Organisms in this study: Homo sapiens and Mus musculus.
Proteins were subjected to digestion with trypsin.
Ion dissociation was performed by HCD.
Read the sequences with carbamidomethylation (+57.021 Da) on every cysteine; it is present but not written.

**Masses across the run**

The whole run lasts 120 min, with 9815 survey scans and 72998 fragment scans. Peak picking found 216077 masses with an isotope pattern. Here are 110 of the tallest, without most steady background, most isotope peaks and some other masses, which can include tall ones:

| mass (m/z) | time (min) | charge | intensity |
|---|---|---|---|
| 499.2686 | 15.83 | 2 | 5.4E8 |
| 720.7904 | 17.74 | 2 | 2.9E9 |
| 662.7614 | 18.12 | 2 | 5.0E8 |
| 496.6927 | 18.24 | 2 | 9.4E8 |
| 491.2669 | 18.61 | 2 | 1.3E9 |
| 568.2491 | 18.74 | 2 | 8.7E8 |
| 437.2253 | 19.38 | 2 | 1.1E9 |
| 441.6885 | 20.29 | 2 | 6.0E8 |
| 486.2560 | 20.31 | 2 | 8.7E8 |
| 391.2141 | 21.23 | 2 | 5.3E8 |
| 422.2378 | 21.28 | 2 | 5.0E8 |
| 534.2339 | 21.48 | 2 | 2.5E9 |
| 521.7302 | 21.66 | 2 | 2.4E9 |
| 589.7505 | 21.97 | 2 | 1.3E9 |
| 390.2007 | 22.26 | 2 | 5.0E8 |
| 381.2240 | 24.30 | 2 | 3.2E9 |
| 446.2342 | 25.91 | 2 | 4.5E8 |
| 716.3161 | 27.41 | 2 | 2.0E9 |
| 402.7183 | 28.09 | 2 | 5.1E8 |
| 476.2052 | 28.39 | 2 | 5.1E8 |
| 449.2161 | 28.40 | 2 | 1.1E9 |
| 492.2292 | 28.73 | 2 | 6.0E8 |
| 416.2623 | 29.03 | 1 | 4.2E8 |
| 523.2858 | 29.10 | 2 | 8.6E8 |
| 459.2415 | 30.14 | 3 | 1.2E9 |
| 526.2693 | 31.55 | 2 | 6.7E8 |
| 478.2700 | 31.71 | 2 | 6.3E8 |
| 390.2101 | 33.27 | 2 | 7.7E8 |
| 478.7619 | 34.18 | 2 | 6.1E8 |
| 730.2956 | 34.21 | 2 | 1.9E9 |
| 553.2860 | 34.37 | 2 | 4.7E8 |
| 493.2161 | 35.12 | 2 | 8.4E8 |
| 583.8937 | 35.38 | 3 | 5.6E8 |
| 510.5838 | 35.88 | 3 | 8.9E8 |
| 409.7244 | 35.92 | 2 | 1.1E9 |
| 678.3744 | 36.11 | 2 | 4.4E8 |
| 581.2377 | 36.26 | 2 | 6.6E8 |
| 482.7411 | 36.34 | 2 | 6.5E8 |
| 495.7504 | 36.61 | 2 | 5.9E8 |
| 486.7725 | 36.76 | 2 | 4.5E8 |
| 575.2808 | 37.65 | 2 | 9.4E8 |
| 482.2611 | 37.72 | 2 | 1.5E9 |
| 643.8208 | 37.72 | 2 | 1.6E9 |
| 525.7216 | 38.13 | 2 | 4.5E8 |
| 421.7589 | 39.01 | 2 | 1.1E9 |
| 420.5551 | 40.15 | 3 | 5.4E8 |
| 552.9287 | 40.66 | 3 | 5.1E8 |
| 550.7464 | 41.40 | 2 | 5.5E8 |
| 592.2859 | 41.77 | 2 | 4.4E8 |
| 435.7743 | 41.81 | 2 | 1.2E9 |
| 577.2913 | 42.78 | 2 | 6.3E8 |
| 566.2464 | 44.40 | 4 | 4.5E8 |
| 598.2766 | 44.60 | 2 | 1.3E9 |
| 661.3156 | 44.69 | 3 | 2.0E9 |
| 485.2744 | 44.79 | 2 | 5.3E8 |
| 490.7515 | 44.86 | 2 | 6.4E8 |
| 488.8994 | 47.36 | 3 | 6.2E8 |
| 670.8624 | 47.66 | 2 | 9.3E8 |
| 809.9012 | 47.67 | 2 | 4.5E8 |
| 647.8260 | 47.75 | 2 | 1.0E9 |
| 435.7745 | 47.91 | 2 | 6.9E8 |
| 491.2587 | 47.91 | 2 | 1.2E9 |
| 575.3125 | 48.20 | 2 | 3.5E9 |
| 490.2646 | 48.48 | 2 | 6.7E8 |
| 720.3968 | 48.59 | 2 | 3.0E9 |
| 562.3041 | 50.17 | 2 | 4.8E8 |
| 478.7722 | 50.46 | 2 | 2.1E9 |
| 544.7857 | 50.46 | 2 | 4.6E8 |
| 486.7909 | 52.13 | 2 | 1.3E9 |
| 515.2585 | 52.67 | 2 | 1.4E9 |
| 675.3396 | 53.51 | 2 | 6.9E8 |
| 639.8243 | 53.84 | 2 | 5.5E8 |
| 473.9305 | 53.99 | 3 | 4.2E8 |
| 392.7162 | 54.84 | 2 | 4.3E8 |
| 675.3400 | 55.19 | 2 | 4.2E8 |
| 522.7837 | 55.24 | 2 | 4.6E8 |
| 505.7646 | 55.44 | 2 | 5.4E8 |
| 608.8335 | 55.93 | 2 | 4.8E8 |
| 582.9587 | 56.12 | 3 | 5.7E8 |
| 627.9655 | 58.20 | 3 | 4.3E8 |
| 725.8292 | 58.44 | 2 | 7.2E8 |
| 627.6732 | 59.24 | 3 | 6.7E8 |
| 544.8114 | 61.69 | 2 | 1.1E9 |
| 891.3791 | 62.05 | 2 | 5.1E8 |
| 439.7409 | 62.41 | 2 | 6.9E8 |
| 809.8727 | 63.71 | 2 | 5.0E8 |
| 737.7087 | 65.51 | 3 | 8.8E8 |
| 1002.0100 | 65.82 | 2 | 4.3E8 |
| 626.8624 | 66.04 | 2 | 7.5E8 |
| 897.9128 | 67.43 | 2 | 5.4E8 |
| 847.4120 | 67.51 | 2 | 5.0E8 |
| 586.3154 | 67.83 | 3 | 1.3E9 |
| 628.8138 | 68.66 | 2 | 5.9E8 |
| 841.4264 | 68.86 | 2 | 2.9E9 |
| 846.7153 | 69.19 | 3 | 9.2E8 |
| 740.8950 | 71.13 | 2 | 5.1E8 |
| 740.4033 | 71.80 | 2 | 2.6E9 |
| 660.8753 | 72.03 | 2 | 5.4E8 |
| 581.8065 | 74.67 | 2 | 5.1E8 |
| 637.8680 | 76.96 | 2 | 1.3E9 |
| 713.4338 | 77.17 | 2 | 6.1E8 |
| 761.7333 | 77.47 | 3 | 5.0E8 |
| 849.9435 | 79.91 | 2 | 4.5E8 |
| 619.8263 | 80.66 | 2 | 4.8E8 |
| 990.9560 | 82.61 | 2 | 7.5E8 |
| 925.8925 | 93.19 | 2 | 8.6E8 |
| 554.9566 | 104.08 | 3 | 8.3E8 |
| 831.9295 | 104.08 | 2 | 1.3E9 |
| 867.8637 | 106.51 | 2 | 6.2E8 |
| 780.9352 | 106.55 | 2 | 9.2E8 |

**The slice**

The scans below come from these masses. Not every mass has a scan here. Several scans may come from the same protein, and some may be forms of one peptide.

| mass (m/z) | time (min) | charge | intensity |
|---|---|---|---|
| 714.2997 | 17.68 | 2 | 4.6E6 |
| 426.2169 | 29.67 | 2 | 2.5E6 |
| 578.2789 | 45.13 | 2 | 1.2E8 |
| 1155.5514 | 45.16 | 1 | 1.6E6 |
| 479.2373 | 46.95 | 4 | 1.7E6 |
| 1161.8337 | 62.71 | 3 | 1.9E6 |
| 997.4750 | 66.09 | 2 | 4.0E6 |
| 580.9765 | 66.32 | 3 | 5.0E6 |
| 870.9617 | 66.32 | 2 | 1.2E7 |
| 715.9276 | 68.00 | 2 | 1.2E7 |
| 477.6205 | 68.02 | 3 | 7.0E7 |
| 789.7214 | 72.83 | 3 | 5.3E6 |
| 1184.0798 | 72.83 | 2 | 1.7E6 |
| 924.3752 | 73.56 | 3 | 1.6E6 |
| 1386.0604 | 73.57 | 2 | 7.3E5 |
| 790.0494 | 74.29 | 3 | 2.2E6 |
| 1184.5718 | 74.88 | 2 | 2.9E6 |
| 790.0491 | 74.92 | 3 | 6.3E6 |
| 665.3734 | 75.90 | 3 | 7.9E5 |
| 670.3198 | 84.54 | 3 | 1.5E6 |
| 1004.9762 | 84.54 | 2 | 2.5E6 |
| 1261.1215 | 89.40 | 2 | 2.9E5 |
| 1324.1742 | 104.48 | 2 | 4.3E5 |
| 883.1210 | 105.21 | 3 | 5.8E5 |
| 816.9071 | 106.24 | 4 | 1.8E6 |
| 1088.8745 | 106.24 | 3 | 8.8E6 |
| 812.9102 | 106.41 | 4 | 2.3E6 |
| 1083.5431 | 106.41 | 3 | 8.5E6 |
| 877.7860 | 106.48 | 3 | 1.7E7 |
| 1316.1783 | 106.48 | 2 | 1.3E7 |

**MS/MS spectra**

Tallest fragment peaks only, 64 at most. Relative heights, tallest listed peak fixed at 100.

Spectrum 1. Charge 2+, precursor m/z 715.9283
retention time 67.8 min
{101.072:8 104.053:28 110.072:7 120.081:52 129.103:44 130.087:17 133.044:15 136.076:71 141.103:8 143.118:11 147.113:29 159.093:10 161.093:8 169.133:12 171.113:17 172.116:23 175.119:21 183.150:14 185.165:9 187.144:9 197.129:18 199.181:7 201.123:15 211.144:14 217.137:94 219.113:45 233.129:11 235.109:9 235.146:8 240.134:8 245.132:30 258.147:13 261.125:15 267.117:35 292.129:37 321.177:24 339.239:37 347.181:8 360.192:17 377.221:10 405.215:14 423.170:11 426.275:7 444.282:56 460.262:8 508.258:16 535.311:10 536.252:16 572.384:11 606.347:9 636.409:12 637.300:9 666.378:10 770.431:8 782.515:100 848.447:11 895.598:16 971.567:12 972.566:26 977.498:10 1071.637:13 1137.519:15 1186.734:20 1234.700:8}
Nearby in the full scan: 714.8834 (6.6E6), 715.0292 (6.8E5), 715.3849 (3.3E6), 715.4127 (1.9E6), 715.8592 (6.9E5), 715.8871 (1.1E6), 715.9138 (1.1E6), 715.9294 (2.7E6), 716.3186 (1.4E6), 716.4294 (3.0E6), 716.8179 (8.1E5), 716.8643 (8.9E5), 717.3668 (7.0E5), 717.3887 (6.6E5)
Fragment assignments: 147.11 y1 | 444.28 y4 | 782.52 y7 | 895.60 y8 | 245.13 b2 | 536.25 b5 | 129.10 y1-H2O | 130.09 y1-NH3 | 426.28 y4-H2O | 217.14 a2 | 508.26 a5 | 240.13 internal-LSG-H2O | 258.15 internal-LSG | 292.13 internal-SGF | 339.24 internal-PLK | 405.22 internal-LSGF | 636.41 internal-PLKPTV | 104.05 imm(M) | 120.08 imm(F)
Best candidate: MLSGFIPLKPTVK, probability 99%

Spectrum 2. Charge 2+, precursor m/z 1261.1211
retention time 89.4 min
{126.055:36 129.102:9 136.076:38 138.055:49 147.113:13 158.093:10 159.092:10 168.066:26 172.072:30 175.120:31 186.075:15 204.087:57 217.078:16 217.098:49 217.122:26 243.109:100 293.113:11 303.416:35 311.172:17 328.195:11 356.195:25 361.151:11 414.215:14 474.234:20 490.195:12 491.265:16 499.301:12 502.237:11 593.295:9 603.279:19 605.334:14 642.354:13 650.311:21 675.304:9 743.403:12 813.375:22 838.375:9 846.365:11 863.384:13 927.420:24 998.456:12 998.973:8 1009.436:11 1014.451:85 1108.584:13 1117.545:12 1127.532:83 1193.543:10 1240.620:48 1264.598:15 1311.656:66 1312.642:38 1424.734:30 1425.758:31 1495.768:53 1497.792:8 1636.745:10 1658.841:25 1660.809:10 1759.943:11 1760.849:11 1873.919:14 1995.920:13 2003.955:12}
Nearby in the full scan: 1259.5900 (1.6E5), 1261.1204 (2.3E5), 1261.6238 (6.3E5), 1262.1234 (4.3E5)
Fragment assignments: 175.12 y1 | 593.30 y3 | 650.31 y4 | 813.38 y5 | 927.42 y6 | 1014.45 y7 | 1127.53 y8 | 1240.62 y9 | 1311.66 y10 | 1424.73 y11 | 1495.77 y12 | 1658.84 y13 | 1873.92 y15 | 172.07 b2 | 243.11 b3 | 356.20 b4 | 863.38 b8 | 158.09 y1-NH3 | 474.23 y2-H2O | 502.24 b5-NH3 | 846.37 b8-NH3 | 1009.44 b9-NH3 | 1193.54 b11-NH3 | 1264.60 b12-NH3 | 293.11 internal-YE | 136.08 imm(Y)
Best candidate: GNALYENTYALAILSNYGTN[+203.0794]R, probability 80%; alternatively GNALYENTYALAILSNYGT[+203.0794]NR, probability 10%
The site of the modification is ambiguous.

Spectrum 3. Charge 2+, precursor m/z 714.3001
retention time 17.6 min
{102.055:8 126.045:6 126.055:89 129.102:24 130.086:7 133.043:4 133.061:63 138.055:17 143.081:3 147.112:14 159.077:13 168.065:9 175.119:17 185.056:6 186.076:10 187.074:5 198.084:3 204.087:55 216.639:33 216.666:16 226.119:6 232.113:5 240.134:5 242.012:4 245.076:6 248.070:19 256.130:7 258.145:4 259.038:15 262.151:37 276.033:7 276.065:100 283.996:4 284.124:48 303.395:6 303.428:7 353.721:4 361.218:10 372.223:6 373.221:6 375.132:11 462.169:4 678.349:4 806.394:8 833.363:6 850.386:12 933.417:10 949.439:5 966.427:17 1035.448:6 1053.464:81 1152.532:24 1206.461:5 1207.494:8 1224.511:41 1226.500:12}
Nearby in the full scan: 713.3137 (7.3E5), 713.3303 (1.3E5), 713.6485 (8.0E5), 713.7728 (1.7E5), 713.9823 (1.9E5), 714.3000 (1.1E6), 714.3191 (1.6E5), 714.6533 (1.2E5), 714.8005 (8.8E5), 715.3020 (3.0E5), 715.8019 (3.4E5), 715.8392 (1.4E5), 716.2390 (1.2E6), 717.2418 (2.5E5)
Fragment assignments: 175.12 y1 | 262.15 y2 | 361.22 y3 | 678.35 y4 | 806.39 y5 | 966.43 y6 | 1053.46 y7 | 1152.53 y8 | 276.07 b2 | 375.13 b3 | 462.17 b4 | 1035.45 y7-H2O | 248.07 a2 | 133.04 imm(C(cam))
Best candidate: DCVSCQN[+203.0794]VSR, probability 90%

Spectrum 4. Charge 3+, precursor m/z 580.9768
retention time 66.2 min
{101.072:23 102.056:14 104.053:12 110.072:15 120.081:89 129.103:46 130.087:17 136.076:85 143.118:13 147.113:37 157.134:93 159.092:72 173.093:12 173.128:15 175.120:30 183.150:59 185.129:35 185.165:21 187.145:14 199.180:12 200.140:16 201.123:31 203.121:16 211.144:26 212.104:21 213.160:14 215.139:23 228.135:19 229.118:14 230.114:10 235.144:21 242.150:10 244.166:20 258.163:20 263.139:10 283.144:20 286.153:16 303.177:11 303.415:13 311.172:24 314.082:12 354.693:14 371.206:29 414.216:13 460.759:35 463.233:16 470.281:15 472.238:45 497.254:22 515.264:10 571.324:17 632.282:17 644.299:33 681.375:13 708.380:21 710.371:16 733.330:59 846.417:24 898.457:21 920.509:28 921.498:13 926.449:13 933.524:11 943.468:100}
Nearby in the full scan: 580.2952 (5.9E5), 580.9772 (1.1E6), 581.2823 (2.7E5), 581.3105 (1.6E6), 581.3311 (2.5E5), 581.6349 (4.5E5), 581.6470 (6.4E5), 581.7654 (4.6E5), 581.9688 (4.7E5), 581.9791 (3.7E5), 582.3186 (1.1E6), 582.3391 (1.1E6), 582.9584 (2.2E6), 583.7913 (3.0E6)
Fragment assignments: 147.11 y1 | 244.17 y2 | 632.28 y5 | 733.33 y6 | 846.42 y7 | 943.47 y8 | 472.24 y8++ | 185.13 b2 | 371.21 b3 | 470.28 b4 | 129.10 y1-H2O | 130.09 y1-NH3 | 926.45 y8-NH3 | 463.23 y8-H2O++ | 681.38 b6-H2O | 157.13 a2 | 414.22 internal-WVQ | 515.26 internal-WVQT | 101.07 imm(Q) | 159.09 imm(W)
Best candidate: AIWVQTVPLTCNNPK, probability 99%

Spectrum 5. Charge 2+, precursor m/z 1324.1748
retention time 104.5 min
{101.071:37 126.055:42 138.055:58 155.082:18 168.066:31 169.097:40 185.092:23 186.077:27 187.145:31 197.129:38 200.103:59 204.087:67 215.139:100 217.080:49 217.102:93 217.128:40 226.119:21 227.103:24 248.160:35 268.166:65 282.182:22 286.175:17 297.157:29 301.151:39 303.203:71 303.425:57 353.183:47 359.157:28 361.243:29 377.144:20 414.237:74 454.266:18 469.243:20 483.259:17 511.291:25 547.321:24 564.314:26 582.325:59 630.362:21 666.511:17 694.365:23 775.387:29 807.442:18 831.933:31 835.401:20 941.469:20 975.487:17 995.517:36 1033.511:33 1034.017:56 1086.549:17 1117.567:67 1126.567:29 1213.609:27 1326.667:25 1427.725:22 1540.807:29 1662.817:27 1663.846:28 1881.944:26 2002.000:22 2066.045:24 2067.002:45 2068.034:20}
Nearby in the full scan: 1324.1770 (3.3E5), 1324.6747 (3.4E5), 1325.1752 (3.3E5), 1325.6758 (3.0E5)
Fragment assignments: 248.16 y2 | 361.24 y3 | 547.32 y4 | 694.37 y5 | 807.44 y6 | 995.52 y8 | 1126.57 y9 | 1213.61 y10 | 1326.67 y11 | 1427.73 y12 | 1540.81 y13 | 1881.94 y16 | 941.47 y16++ | 2066.05 y18 | 1033.51 y18++ | 1117.57 y20++ | 215.14 b2 | 286.18 b3 | 414.24 b4 | 511.29 b5 | 582.33 b6 | 630.36 y5-CH4SO | 197.13 b2-H2O | 268.17 b3-H2O | 564.31 b6-H2O | 975.49 b10-NH3 | 187.15 a2 | 169.10 internal-PA | 185.09 internal-PS | 200.10 internal-AQ | 226.12 internal-QP | 227.10 internal-PE | 297.16 internal-AQP | 301.15 internal-TAQ | 353.18 internal-PAPS | 101.07 imm(Q) | 1034.02 y18++ iso1
Best candidate: LTAQPAPSPEDLTLSMSTIM[+15.9949]WLTK, probability 99%

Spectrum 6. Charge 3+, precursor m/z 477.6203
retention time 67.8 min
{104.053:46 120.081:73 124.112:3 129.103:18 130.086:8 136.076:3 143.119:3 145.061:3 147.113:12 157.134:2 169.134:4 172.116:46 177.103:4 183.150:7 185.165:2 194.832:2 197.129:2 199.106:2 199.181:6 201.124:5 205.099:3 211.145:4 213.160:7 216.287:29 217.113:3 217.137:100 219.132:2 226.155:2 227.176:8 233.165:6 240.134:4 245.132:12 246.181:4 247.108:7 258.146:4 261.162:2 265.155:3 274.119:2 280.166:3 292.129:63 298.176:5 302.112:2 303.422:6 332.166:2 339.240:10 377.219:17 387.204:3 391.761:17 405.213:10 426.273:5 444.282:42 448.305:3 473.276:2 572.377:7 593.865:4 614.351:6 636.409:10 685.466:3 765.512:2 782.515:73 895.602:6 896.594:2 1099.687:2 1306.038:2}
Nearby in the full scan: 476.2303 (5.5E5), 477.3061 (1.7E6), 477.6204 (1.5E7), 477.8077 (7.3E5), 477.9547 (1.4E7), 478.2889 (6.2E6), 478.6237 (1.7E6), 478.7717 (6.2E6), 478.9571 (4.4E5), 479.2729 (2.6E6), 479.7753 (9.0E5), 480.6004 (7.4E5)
Same neutral mass as scan 1, at another charge and at about the same time. Shared peaks include that scan's b2, y1, y4, y7 and y8.
Fragment assignments: 147.11 y1 | 246.18 y2 | 444.28 y4 | 572.38 y5 | 685.47 y6 | 782.52 y7 | 391.76 y7++ | 895.60 y8 | 448.31 y8++ | 1099.69 y10 | 593.87 y11++ | 245.13 b2 | 332.17 b3 | 129.10 y1-H2O | 130.09 y1-NH3 | 426.27 y4-H2O | 217.14 a2 | 145.06 internal-SG | 177.10 internal-GF-CO | 183.15 internal-IP-CO | 199.11 internal-PT | 201.12 internal-LS | 205.10 internal-GF | 211.15 internal-IP | 226.16 internal-KP | 233.17 internal-FI-CO | 240.13 internal-LSG-H2O | 258.15 internal-LSG | 261.16 internal-FI | 274.12 internal-SGF-H2O | 280.17 internal-PTV-H2O | 292.13 internal-SGF | 298.18 internal-PTV | 339.24 internal-PLK | 405.21 internal-LSGF | 636.41 internal-PLKPTV | 104.05 imm(M) | 120.08 imm(F)
Best candidate: MLSGFIPLKPTVK, probability 99%

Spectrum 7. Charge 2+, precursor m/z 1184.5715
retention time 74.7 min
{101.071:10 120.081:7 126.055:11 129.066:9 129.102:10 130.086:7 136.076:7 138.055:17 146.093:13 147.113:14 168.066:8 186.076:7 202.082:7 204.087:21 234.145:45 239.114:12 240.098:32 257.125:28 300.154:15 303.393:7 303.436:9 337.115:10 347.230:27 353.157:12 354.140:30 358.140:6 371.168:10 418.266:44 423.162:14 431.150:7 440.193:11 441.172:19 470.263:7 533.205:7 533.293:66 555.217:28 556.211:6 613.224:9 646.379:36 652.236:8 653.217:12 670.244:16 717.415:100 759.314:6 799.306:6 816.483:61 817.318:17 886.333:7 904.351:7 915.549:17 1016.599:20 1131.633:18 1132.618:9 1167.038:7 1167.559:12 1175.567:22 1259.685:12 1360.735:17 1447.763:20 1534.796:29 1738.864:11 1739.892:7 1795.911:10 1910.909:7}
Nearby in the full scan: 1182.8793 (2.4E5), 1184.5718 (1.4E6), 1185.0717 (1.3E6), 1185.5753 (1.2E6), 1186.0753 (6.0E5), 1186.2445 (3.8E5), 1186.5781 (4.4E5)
Fragment assignments: 147.11 y1 | 234.15 y2 | 347.23 y3 | 418.27 y4 | 533.29 y5 | 646.38 y6 | 717.42 y7 | 816.48 y8 | 915.55 y9 | 1016.60 y10 | 1131.63 y11 | 1259.69 y12 | 1360.74 y13 | 1447.76 y14 | 1534.80 y15 | 1795.91 y18 | 257.13 b2 | 371.17 b3 | 129.10 y1-H2O | 130.09 y1-NH3 | 239.11 b2-H2O | 240.10 b2-NH3 | 353.16 b3-H2O | 354.14 b3-NH3 | 440.19 b4-H2O | 441.17 b4-NH3 | 555.22 b5-H2O | 613.22 b6-NH3 | 670.24 b7-NH3 | 817.32 b8-NH3 | 904.35 b9-NH3 | 101.07 a1 | 1175.57 precursor-H2O++ | 202.08 internal-NS | 300.15 internal-ALD | 120.08 imm(F)
Best candidate: QQNSN[+0.9840]GGFSSTQDTVVALDALSK, probability 99%

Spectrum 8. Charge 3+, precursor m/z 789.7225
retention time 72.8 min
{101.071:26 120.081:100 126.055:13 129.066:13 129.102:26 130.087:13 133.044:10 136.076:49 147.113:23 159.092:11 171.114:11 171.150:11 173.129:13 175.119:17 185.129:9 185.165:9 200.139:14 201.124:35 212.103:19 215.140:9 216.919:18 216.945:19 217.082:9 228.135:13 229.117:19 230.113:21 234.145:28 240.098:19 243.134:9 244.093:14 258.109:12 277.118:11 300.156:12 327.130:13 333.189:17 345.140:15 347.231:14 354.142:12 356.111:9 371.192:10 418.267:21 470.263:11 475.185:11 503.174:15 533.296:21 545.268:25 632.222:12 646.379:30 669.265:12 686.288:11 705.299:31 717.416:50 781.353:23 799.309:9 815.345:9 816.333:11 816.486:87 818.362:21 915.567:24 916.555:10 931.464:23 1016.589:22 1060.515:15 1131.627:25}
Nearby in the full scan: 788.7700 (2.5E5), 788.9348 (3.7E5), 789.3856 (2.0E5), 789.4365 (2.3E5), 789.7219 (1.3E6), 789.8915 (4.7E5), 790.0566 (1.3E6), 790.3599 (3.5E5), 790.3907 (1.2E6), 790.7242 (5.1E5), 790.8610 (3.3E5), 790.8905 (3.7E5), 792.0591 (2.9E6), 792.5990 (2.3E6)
Compared with scan 7, this peptide measures about 0.98 Da lighter. Recurring here: scan 7's y4, y5, y6, y7, y8, y9, y10 and y11.
Fragment assignments: 147.11 y1 | 234.15 y2 | 347.23 y3 | 418.27 y4 | 533.30 y5 | 646.38 y6 | 717.42 y7 | 816.49 y8 | 915.57 y9 | 1016.59 y10 | 1131.63 y11 | 686.29 b7 | 129.10 y1-H2O | 130.09 y1-NH3 | 201.12 y4-NH3++ | 240.10 b2-NH3 | 354.14 b3-NH3 | 669.27 b7-NH3 | 815.35 b8-H2O | 816.33 b8-NH3 | 101.07 a1 | 171.11 internal-VA | 185.13 internal-AL | 212.10 internal-TQ-H2O | 217.08 internal-DT | 229.12 internal-LD | 230.11 internal-TQ | 244.09 internal-QD | 300.16 internal-ALD | 327.13 internal-TQD-H2O | 345.14 internal-TQD | 371.19 internal-ALDA | 120.08 imm(F)
Best candidate: QQNSNGGFSSTQDTVVALDALSK, probability 99%

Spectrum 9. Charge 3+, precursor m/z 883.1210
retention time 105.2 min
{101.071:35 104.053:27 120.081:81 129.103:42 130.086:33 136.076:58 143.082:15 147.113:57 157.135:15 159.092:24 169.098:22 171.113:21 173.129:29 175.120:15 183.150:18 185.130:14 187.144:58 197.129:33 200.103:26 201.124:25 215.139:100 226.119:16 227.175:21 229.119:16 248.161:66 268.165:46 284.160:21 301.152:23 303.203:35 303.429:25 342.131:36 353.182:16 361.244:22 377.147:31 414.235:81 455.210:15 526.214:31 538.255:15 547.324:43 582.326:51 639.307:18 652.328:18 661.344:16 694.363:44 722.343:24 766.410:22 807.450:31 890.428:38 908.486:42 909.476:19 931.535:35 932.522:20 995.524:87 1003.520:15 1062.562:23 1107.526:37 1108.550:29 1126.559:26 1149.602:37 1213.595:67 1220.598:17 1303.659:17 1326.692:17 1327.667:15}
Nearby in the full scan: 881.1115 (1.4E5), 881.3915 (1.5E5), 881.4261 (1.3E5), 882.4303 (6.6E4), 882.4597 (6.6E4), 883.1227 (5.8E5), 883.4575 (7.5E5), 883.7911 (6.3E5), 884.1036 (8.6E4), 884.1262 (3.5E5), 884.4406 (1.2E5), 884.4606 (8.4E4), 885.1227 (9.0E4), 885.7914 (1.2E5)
The same neutral mass as scan 5, at another charge. The peaks in common include that scan's y3, y4, y5, y6, y8, y9, y10 and y11.
Fragment assignments: 147.11 y1 | 248.16 y2 | 361.24 y3 | 547.32 y4 | 694.36 y5 | 807.45 y6 | 908.49 y7 | 995.52 y8 | 1126.56 y9 | 1213.60 y10 | 1326.69 y11 | 215.14 b2 | 414.24 b4 | 582.33 b6 | 766.41 b8 | 1107.53 b11 | 129.10 y1-H2O | 130.09 y1-NH3 | 1062.56 y9-CH4SO | 1108.55 y9-H2O | 1149.60 y10-CH4SO | 197.13 b2-H2O | 268.17 b3-H2O | 1303.66 b13-H2O | 187.14 a2 | 169.10 internal-PA | 173.13 internal-LS-CO | 200.10 internal-AQ | 201.12 internal-LS | 226.12 internal-QP | 229.12 internal-DL | 301.15 internal-TAQ | 342.13 internal-PED | 353.18 internal-PAPS | 526.21 internal-PSPED | 101.07 imm(Q) | 104.05 imm(M) | 159.09 imm(W)
Best candidate: LTAQPAPSPEDLTLSMSTIM[+15.9949]WLTK, probability 99%

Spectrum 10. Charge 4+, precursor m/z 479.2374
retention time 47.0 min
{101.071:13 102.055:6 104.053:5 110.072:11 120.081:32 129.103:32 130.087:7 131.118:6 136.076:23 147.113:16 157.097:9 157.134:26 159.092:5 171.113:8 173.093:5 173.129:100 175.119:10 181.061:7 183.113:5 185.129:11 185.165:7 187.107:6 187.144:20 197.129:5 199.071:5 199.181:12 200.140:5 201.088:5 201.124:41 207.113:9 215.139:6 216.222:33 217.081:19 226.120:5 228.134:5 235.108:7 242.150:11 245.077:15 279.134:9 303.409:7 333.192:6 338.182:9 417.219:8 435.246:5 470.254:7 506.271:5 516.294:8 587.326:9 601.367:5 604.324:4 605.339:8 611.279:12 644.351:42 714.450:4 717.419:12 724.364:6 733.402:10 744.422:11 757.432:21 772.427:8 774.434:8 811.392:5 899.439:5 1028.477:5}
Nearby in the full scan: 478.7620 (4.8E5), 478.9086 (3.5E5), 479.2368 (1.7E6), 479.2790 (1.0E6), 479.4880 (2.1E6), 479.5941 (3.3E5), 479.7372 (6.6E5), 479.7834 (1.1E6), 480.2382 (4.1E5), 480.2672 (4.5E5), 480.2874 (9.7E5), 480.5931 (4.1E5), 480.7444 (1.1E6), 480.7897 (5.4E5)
Fragment assignments: 147.11 y1 | 333.19 y2 | 470.25 y3 | 899.44 y7 | 1028.48 y8 | 201.12 b2 | 129.10 y1-H2O | 130.09 y1-NH3 | 183.11 b2-H2O | 173.13 a2 | 338.18 internal-SIH | 102.06 imm(E) | 110.07 imm(H) | 159.09 imm(W)
Best candidate: SLDEEAIKEN[+0.9840]NSIHWK, probability 50%; alternatively SLDEEAIKENN[+0.9840]SIHWK, probability 40%
The site of the modification is ambiguous.

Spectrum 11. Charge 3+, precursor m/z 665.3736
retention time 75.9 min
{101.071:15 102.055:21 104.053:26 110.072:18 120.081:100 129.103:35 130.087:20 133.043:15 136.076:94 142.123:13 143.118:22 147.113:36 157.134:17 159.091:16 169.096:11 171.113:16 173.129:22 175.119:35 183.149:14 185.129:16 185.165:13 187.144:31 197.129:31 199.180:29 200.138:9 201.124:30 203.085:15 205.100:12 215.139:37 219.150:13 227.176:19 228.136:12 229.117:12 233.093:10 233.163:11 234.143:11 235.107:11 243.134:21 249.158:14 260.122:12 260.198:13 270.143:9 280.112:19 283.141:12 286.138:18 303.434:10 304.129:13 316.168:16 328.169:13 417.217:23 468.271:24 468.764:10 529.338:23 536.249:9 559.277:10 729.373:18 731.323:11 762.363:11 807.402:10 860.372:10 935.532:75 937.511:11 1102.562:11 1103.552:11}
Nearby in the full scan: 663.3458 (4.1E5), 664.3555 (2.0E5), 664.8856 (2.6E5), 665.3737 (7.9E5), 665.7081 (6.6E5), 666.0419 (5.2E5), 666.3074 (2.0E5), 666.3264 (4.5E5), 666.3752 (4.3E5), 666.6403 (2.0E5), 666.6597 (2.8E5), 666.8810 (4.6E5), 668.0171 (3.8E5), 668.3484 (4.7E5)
Fragment assignments: 147.11 y1 | 234.14 y2 | 529.34 y5 | 935.53 y9 | 468.27 y9++ | 215.14 b2 | 417.22 b4 | 129.10 y1-H2O | 130.09 y1-NH3 | 197.13 b2-H2O | 328.17 b3-H2O | 187.14 a2 | 270.14 internal-PAT | 316.17 internal-MAL | 102.06 imm(E) | 104.05 imm(M) | 110.07 imm(H)
Best candidate: ITMALLESSLPATHPVVSK, probability 90%

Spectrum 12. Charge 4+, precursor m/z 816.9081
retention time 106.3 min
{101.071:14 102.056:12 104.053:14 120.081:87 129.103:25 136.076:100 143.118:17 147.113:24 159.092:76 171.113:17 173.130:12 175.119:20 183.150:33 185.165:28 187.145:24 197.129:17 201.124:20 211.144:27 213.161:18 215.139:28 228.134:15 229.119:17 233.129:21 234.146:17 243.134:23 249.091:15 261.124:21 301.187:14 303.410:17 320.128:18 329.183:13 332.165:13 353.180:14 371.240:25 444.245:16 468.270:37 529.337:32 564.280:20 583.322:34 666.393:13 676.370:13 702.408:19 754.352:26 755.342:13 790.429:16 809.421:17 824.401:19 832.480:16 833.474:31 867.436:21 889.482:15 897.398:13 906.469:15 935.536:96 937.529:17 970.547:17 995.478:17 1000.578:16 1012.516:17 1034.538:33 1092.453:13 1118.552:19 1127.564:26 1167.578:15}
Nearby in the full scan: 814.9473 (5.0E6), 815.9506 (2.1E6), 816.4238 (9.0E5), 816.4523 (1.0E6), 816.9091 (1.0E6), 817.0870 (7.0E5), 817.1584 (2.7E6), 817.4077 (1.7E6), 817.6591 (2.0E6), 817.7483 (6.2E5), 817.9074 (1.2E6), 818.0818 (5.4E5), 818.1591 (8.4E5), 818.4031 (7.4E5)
Relative to scan 11, the neutral mass is about 1270.50 Da heavier. Recurring here: scan 11's y1, y2, y5, y9 and y9++.
Fragment assignments: 147.11 y1 | 234.15 y2 | 529.34 y5 | 666.39 y6 | 935.54 y9 | 468.27 y9++ | 676.37 y13++ | 1092.45 b11 | 129.10 y1-H2O | 889.48 y17-H2O++ | 320.13 internal-TM[+15.9949]A | 332.17 internal-M[+15.9949]AL | 102.06 imm(E) | 104.05 imm(M) | 136.08 imm(Y)
Best candidate: GGVDDEM[+15.9949]TLSAYITM[+15.9949]ALLESSLPATHPVVSK, probability 60%

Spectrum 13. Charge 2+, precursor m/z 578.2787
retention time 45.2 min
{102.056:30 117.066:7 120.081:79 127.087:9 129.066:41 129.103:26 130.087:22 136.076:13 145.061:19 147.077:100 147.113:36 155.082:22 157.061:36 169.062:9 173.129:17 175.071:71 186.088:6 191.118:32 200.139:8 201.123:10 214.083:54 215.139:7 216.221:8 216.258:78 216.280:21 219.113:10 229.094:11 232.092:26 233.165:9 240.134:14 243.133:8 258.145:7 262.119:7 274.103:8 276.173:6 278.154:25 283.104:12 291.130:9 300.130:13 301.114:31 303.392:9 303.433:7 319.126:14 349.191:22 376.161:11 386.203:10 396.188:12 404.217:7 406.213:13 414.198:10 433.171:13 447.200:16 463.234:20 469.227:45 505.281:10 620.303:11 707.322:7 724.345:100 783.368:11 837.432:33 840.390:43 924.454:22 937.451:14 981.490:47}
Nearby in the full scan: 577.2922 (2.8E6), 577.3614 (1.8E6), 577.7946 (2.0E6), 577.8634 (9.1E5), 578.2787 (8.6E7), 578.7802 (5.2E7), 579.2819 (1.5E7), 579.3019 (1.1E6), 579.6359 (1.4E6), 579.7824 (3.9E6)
Fragment assignments: 147.11 y1 | 278.15 y2 | 349.19 y3 | 463.23 y4 | 724.35 y6 | 837.43 y7 | 924.45 y8 | 981.49 y9 | 175.07 b2 | 232.09 b3 | 319.13 b4 | 129.10 y1-H2O | 130.09 y1-NH3 | 707.32 y6-NH3 | 157.06 b2-H2O | 214.08 b3-H2O | 301.11 b4-H2O | 414.20 b5-H2O | 147.08 a2 | 291.13 a4 | 117.07 internal-SG-CO | 145.06 internal-SG | 173.13 internal-SL-CO | 186.09 internal-NA | 201.12 internal-SL | 229.09 internal-NN | 240.13 internal-GSL-H2O | 258.15 internal-GSL | 262.12 internal-FN | 300.13 internal-NNA | 376.16 internal-FNN | 447.20 internal-FNNA | 120.08 imm(F)
Best candidate: SSGSLFNNAMK, probability 99%

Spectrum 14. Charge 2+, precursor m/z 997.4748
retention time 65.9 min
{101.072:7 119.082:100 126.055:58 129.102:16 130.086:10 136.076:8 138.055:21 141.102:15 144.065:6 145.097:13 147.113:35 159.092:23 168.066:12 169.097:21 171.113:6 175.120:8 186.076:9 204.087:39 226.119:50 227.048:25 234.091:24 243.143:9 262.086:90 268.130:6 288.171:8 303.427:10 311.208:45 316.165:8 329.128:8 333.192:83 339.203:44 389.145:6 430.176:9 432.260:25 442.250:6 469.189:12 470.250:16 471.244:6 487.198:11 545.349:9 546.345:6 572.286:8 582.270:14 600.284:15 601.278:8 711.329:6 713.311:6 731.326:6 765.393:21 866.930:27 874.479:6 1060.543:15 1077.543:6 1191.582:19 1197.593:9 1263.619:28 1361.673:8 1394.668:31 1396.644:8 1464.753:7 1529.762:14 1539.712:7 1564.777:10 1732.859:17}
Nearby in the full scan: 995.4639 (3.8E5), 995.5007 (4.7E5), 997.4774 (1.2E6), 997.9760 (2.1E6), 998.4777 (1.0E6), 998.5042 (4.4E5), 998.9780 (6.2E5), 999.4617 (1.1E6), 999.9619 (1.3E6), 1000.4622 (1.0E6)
Fragment assignments: 147.11 y1 | 333.19 y2 | 432.26 y3 | 545.35 y4 | 1077.54 y7 | 1263.62 y9 | 1394.67 y10 | 1564.78 y12 | 1732.86 y14 | 866.93 y14++ | 262.09 b2 | 430.18 b4 | 487.20 b5 | 600.28 b6 | 731.33 b7 | 129.10 y1-H2O | 130.09 y1-NH3 | 316.17 y2-NH3 | 1060.54 y7-NH3 | 469.19 b5-H2O | 582.27 b6-H2O | 713.31 b7-H2O | 234.09 a2 | 572.29 a6 | 141.10 internal-PA-CO | 169.10 internal-PA | 171.11 internal-GI | 226.12 internal-PAG | 329.13 internal-CPA | 339.20 internal-PAGI | 159.09 imm(W)
Best candidate: TCPAGIMGENN[+203.0794]TLVWK, probability 45%; alternatively TCPAGIMGEN[+203.0794]NTLVWK, probability 35%; alternatively TCPAGIMGENNT[+203.0794]LVWK, probability 5%
The site of the modification is ambiguous.

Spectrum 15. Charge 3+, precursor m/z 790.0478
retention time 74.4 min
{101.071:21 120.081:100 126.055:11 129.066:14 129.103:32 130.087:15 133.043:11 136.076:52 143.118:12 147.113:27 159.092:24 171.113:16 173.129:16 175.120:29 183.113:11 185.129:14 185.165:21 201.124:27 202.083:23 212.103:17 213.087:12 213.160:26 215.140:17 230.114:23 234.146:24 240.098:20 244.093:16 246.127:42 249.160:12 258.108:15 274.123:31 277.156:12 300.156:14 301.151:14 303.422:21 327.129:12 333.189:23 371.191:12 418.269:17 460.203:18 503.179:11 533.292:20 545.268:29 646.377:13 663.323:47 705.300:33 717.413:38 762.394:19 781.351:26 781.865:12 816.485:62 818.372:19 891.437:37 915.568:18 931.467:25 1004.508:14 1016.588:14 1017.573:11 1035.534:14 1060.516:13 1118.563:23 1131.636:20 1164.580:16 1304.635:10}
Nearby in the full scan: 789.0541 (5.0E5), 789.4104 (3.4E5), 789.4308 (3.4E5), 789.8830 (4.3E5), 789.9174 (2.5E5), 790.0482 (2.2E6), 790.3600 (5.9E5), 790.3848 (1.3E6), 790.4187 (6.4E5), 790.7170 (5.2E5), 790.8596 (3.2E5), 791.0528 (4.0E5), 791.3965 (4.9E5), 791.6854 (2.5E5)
Same neutral mass as scan 7, at another charge and at about the same time. Recurring here: that scan's y4, y5, y6, y7, y8, y9, y10 and y11.
Fragment assignments: 147.11 y1 | 234.15 y2 | 418.27 y4 | 533.29 y5 | 646.38 y6 | 717.41 y7 | 816.49 y8 | 915.57 y9 | 1016.59 y10 | 1131.64 y11 | 129.10 y1-H2O | 130.09 y1-NH3 | 201.12 y4-NH3++ | 240.10 b2-NH3 | 101.07 a1 | 300.16 internal-ALD | 371.19 internal-ALDA | 120.08 imm(F)
Best candidate: QQNSN[+0.9840]GGFSSTQDTVVALDALSK, probability 55%; alternatively Q[+0.9840]QNSNGGFSSTQDTVVALDALSK, probability 15%; alternatively QQN[+0.9840]SNGGFSSTQDTVVALDALSK, probability 10%; alternatively QQ[+0.9840]NSNGGFSSTQDTVVALDALSK, probability 5%
The site of the modification is ambiguous.

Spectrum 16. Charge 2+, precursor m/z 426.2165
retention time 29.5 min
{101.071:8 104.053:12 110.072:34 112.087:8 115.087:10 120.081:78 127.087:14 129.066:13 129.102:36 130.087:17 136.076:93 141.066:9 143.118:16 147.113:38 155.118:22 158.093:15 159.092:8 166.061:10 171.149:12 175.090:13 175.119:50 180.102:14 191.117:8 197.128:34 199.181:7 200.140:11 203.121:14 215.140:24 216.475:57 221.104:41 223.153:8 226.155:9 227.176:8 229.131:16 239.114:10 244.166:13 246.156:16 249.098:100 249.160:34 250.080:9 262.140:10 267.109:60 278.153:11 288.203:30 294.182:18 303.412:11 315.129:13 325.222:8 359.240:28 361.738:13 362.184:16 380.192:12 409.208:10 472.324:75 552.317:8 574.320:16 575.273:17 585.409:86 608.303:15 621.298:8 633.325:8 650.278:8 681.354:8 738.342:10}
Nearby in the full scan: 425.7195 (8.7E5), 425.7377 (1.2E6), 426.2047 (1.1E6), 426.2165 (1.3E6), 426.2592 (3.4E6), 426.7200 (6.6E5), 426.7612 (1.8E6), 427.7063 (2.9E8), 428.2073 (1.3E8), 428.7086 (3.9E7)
Fragment assignments: no ion series assigned
Best candidate: unidentified

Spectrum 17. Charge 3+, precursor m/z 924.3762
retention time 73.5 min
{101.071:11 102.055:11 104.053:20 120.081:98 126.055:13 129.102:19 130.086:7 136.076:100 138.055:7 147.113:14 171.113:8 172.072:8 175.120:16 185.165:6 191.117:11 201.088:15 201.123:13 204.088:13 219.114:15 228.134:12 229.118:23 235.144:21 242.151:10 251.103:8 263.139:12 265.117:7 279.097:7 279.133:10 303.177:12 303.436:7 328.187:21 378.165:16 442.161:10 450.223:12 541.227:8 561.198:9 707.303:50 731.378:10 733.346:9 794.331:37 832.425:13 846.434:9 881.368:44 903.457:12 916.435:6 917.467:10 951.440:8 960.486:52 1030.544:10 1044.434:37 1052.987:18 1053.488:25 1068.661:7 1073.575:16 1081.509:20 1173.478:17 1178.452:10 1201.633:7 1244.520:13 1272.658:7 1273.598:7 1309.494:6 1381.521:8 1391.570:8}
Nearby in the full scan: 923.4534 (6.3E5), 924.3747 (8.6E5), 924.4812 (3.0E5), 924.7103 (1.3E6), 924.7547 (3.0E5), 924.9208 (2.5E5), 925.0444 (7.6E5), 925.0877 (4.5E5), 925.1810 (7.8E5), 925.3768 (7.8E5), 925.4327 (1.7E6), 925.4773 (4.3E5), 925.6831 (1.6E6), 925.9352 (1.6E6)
Fragment assignments: 147.11 y1 | 450.22 y4 | 707.30 y6 | 794.33 y7 | 881.37 y8 | 1044.43 y9 | 1173.48 y10 | 1244.52 y11 | 1391.57 y12 | 263.14 b2 | 378.17 b3 | 541.23 b4 | 1178.45 b9 | 1309.49 b10 | 129.10 y1-H2O | 130.09 y1-NH3 | 235.14 a2 | 191.12 internal-AF-CO | 201.09 internal-AE | 219.11 internal-AF | 251.10 internal-YS | 279.10 internal-YD | 442.16 internal-YDY | 561.20 internal-PCSTD | 102.06 imm(E) | 104.05 imm(M) | 120.08 imm(F) | 136.08 imm(Y)
Best candidate: VYDYYETDEMAFAEYSSPCSTDK, probability 99%

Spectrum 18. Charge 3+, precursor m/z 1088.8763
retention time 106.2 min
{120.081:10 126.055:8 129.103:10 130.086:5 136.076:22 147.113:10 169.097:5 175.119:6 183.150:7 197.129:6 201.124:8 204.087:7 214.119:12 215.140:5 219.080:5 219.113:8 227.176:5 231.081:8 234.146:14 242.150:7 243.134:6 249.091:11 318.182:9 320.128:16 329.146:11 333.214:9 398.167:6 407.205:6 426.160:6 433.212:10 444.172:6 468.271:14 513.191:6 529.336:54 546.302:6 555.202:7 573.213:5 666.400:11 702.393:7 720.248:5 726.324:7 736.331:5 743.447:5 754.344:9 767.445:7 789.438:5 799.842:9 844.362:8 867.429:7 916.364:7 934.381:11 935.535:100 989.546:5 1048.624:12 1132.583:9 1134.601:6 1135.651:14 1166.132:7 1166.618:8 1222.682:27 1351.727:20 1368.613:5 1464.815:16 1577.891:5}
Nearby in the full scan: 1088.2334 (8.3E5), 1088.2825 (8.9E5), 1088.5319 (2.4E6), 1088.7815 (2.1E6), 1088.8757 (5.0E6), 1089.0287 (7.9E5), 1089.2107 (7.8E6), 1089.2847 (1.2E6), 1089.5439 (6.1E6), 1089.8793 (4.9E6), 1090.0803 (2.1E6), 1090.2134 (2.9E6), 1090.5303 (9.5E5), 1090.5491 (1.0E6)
Relative to scan 11, the neutral mass is about 1270.51 Da heavier. The peaks in common include that scan's y1, y2, y5, y9 and y9++.
Fragment assignments: 147.11 y1 | 234.15 y2 | 333.21 y3 | 529.34 y5 | 666.40 y6 | 767.45 y7 | 935.54 y9 | 468.27 y9++ | 1048.62 y10 | 1135.65 y11 | 1222.68 y12 | 1351.73 y13 | 1464.82 y14 | 1577.89 y15 | 1166.13 y22++ | 214.12 b3 | 329.15 b4 | 444.17 b5 | 573.21 b6 | 720.25 b7 | 934.38 b9 | 1368.61 b13 | 129.10 y1-H2O | 130.09 y1-NH3 | 426.16 b5-H2O | 555.20 b6-H2O | 916.36 b9-H2O | 169.10 internal-PA | 197.13 internal-PV | 201.12 internal-LS | 215.14 internal-TL | 219.08 internal-M[+15.9949]A | 227.18 internal-LL | 231.08 internal-M[+15.9949]T-H2O | 243.13 internal-LE | 249.09 internal-M[+15.9949]T | 320.13 internal-TM[+15.9949]A | 407.21 internal-PATH | 433.21 internal-ITM[+15.9949]A | 136.08 imm(Y)
Best candidate: GGVDDEM[+15.9949]TLSAYITM[+15.9949]ALLESSLPATHPVVSK, probability 99%

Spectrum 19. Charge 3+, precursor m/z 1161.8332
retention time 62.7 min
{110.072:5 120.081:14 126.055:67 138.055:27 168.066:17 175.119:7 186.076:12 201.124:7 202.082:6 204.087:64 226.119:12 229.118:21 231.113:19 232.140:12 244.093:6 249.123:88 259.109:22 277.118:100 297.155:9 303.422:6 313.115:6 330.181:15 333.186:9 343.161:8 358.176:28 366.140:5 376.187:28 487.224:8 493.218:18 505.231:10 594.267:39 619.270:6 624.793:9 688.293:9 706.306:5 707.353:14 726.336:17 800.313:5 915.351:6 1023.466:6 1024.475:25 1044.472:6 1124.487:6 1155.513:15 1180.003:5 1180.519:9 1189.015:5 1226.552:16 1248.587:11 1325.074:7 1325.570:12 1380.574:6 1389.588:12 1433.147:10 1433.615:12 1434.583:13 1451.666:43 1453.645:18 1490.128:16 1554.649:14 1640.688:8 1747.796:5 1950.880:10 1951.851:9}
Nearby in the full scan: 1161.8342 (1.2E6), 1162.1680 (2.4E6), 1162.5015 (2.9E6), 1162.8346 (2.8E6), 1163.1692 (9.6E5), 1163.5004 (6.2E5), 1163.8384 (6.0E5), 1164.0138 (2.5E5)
Fragment assignments: 175.12 y1 | 232.14 y2 | 333.19 y3 | 493.22 y4 | 594.27 y5 | 707.35 y6 | 1024.48 y7 | 1155.51 y8 | 1226.55 y9 | 1451.67 y11 | 726.34 y11++ | 1950.88 y15 | 1044.47 y16++ | 1124.49 y17++ | 1325.07 y20++ | 1389.59 y21++ | 1490.13 y23++ | 1554.65 y24++ | 277.12 b2 | 376.19 b3 | 505.23 b4 | 619.27 b5 | 706.31 b6 | 1180.00 y18-NH3++ | 259.11 b2-H2O | 358.18 b3-H2O | 487.22 b4-H2O | 688.29 b6-H2O | 249.12 a2 | 201.12 internal-VE-CO | 202.08 internal-NS | 226.12 internal-PQ | 229.12 internal-VE | 244.09 internal-EN | 297.16 internal-PQA | 343.16 internal-VEN | 110.07 imm(H) | 120.08 imm(F) | 1325.57 y20++ iso1
Best candidate: EFVENSECIQCHPECLPQAMN[+203.0794]ITCTGR, probability 90%

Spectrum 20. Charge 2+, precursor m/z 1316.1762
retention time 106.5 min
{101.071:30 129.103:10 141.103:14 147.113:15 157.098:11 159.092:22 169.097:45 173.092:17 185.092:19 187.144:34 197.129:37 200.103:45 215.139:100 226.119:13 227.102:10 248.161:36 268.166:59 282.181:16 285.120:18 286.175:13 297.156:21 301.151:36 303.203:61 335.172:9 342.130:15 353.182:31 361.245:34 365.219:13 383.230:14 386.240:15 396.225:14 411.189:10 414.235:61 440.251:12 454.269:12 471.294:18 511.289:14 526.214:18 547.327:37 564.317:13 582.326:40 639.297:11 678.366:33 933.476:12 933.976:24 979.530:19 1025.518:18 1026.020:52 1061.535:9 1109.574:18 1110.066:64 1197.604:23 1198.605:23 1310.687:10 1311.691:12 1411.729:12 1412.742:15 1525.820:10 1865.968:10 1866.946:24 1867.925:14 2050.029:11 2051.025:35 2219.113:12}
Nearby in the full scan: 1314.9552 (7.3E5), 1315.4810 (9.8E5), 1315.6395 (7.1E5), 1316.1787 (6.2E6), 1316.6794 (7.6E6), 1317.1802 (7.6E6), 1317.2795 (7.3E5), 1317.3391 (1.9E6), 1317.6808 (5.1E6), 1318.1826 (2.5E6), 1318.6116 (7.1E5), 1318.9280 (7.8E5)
Against scan 5, the neutral mass is about 16.00 Da lighter. The peaks in common include scan 5's b2, b3, b4, b5, b6, y2, y3 and y4. Moved by the same mass: that scan's y5 to 678.37, y8 to 979.53, y10 to 1197.60, y11 to 1310.69, y12 to 1411.73.
Fragment assignments: 147.11 y1 | 248.16 y2 | 361.25 y3 | 547.33 y4 | 678.37 y5 | 979.53 y8 | 1197.60 y10 | 1310.69 y11 | 1411.73 y12 | 933.48 y16++ | 2050.03 y18 | 1025.52 y18++ | 215.14 b2 | 286.18 b3 | 414.24 b4 | 511.29 b5 | 582.33 b6 | 129.10 y1-H2O | 197.13 b2-H2O | 268.17 b3-H2O | 396.23 b4-H2O | 564.32 b6-H2O | 187.14 a2 | 386.24 a4 | 141.10 internal-PA-CO | 157.10 internal-PS-CO | 169.10 internal-PA | 173.09 internal-TA | 185.09 internal-PS | 200.10 internal-AQ | 226.12 internal-QP | 227.10 internal-PE | 297.16 internal-AQP | 301.15 internal-TAQ | 342.13 internal-PED | 353.18 internal-PAPS | 411.19 internal-PSPE | 526.21 internal-PSPED | 639.30 internal-PSPEDL | 101.07 imm(Q) | 159.09 imm(W) | 933.98 y16++ iso1 | 1198.61 y10 iso1 | 1311.69 y11 iso1 | 1412.74 y12 iso1
Best candidate: LTAQPAPSPEDLTLSMSTIMWLTK, probability 99%

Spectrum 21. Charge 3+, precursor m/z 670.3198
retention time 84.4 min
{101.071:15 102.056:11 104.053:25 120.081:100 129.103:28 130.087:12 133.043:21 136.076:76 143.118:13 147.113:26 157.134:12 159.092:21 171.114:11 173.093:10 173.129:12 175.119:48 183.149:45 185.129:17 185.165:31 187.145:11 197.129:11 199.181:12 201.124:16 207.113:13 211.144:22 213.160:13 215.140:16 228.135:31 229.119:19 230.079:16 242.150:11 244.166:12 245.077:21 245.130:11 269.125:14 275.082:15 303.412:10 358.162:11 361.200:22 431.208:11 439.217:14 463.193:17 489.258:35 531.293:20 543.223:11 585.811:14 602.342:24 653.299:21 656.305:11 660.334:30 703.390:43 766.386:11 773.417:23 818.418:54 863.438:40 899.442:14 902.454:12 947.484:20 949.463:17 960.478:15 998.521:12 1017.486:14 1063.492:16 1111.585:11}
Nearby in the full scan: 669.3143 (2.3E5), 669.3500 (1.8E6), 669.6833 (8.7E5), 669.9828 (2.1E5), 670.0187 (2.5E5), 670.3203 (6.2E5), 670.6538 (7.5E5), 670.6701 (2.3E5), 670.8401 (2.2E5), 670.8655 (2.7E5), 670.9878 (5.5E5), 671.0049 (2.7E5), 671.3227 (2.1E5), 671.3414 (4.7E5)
Fragment assignments: 175.12 y1 | 361.20 y2 | 489.26 y3 | 245.13 y3++ | 602.34 y4 | 703.39 y5 | 818.42 y6 | 949.46 y7 | 1063.49 y8 | 463.19 b4 | 543.22 b5-NH3 | 656.31 b6-NH3 | 207.11 a2 | 101.07 imm(Q) | 104.05 imm(M) | 120.08 imm(F) | 133.04 imm(C(cam)) | 159.09 imm(W)
Best candidate: FSNNPILCNMDTIQWR, probability 99%

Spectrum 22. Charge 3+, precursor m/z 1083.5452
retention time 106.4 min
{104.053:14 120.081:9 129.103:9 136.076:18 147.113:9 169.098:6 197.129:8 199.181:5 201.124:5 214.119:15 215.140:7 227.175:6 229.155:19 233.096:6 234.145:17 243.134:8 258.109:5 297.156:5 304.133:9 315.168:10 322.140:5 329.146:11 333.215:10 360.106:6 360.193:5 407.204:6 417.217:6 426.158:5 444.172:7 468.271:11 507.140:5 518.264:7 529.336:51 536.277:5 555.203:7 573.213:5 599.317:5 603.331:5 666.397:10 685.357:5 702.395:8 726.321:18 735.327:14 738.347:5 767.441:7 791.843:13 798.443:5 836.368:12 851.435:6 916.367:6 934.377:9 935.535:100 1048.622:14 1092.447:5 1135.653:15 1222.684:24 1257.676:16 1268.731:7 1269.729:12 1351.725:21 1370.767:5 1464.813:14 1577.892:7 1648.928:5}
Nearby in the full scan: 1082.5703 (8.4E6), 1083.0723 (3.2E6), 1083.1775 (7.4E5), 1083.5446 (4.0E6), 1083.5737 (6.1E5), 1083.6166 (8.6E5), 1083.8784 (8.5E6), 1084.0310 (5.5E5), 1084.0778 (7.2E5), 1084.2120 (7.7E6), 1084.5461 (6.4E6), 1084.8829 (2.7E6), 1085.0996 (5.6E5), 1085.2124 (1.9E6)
Compared with scan 18, this peptide measures about 15.99 Da lighter. The peaks in common include scan 18's y9, y9++, y10, y11, y12, y13, y14 and y15.
Fragment assignments: 147.11 y1 | 234.15 y2 | 333.22 y3 | 529.34 y5 | 666.40 y6 | 767.44 y7 | 935.54 y9 | 468.27 y9++ | 1048.62 y10 | 1135.65 y11 | 1222.68 y12 | 1351.73 y13 | 1464.81 y14 | 1577.89 y15 | 1648.93 y16 | 214.12 b3 | 329.15 b4 | 444.17 b5 | 573.21 b6 | 934.38 b9 | 1092.45 b11 | 129.10 y1-H2O | 603.33 y12-NH3++ | 426.16 b5-H2O | 555.20 b6-H2O | 916.37 b9-H2O | 169.10 internal-PA | 197.13 internal-PV | 199.18 internal-LL-CO | 201.12 internal-LS | 215.14 internal-TL | 227.18 internal-LL | 233.10 internal-TM | 243.13 internal-LE | 304.13 internal-TMA | 322.14 internal-SAY | 360.11 internal-DDE | 407.20 internal-PATH | 417.22 internal-ITMA | 507.14 internal-DDEM[+15.9949] | 104.05 imm(M) | 136.08 imm(Y)
Best candidate: GGVDDEM[+15.9949]TLSAYITMALLESSLPATHPVVSK, probability 98%

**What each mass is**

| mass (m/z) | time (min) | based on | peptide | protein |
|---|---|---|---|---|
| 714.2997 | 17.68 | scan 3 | DCVSCQN[+203.0794]VSR | Egfr |
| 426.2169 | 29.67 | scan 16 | unassigned | - |
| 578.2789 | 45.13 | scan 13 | SSGSLFNNAMK | Mug1 |
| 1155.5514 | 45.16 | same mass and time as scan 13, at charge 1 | SSGSLFNNAMK | Mug1 |
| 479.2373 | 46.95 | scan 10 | SLDEEAIKEN[+0.9840]NSIHWK (site uncertain) | Mug1 |
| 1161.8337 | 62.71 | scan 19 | EFVENSECIQCHPECLPQAMN[+203.0794]ITCTGR | Egfr |
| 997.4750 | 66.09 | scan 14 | TCPAGIMGENN[+203.0794]TLVWK (site uncertain) | Egfr |
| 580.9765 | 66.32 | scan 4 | AIWVQTVPLTCNNPK | Mug1 |
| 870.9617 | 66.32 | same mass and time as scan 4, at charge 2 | AIWVQTVPLTCNNPK | Mug1 |
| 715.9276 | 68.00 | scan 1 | MLSGFIPLKPTVK | Mug1 (or a close relative) |
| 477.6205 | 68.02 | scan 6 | MLSGFIPLKPTVK | Mug1 (or a close relative) |
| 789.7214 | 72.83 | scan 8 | QQNSNGGFSSTQDTVVALDALSK | Mug1 (or a close relative) |
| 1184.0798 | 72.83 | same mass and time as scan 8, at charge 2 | QQNSNGGFSSTQDTVVALDALSK | Mug1 (or a close relative) |
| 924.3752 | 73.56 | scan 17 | VYDYYETDEMAFAEYSSPCSTDK | Mug1 |
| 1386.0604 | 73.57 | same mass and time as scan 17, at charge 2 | VYDYYETDEMAFAEYSSPCSTDK | Mug1 |
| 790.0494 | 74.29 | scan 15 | QQNSN[+0.9840]GGFSSTQDTVVALDALSK (site uncertain) | Mug1 (or a close relative) |
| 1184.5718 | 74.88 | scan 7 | QQNSN[+0.9840]GGFSSTQDTVVALDALSK | Mug1 (or a close relative) |
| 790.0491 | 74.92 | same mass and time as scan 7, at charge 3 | QQNSN[+0.9840]GGFSSTQDTVVALDALSK | Mug1 (or a close relative) |
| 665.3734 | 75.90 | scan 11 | ITMALLESSLPATHPVVSK | Mug1 |
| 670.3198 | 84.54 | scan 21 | FSNNPILCNMDTIQWR | Egfr |
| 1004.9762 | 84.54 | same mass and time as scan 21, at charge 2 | FSNNPILCNMDTIQWR | Egfr |
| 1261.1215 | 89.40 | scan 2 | GNALYENTYALAILSNYGTN[+203.0794]R (site uncertain) | Egfr |
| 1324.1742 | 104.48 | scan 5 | LTAQPAPSPEDLTLSMSTIM[+15.9949]WLTK | Mug1 |
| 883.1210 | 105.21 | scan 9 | LTAQPAPSPEDLTLSMSTIM[+15.9949]WLTK | Mug1 |
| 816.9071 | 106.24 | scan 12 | GGVDDEM[+15.9949]TLSAYITM[+15.9949]ALLESSLPATHPVVSK (uncertain) | Mug1, if the peptide is right |
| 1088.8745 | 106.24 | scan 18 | GGVDDEM[+15.9949]TLSAYITM[+15.9949]ALLESSLPATHPVVSK | Mug1 |
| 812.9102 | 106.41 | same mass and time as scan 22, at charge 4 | GGVDDEM[+15.9949]TLSAYITMALLESSLPATHPVVSK | Mug1 |
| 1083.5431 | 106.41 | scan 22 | GGVDDEM[+15.9949]TLSAYITMALLESSLPATHPVVSK | Mug1 |
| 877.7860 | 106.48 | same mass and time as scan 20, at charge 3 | LTAQPAPSPEDLTLSMSTIMWLTK | Mug1 |
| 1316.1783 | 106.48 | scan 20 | LTAQPAPSPEDLTLSMSTIMWLTK | Mug1 |

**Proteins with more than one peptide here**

- Scans 1, 4, 5, 6, 7, 8, 9, 10, 11, 13, 15, 17, 18, 20 and 22: 9 peptides of Murinoglobulin-1 (Mug1, P28665, Mus musculus). These scans cover residues 1084-1125, 1171-1186, 1219-1265, 1344-1358, 1387-1399 and 1451-1473 of its 1476 residues. 2 of the peptides could also come from a close relative. Scan 12 may belong here too.
- Scans 2, 3, 14, 19 and 21: 5 peptides of Epidermal growth factor receptor (Egfr, Q01279, Mus musculus). These scans cover residues 109-129, 150-165, 522-531, 548-574 and 594-609 of its 1210 residues.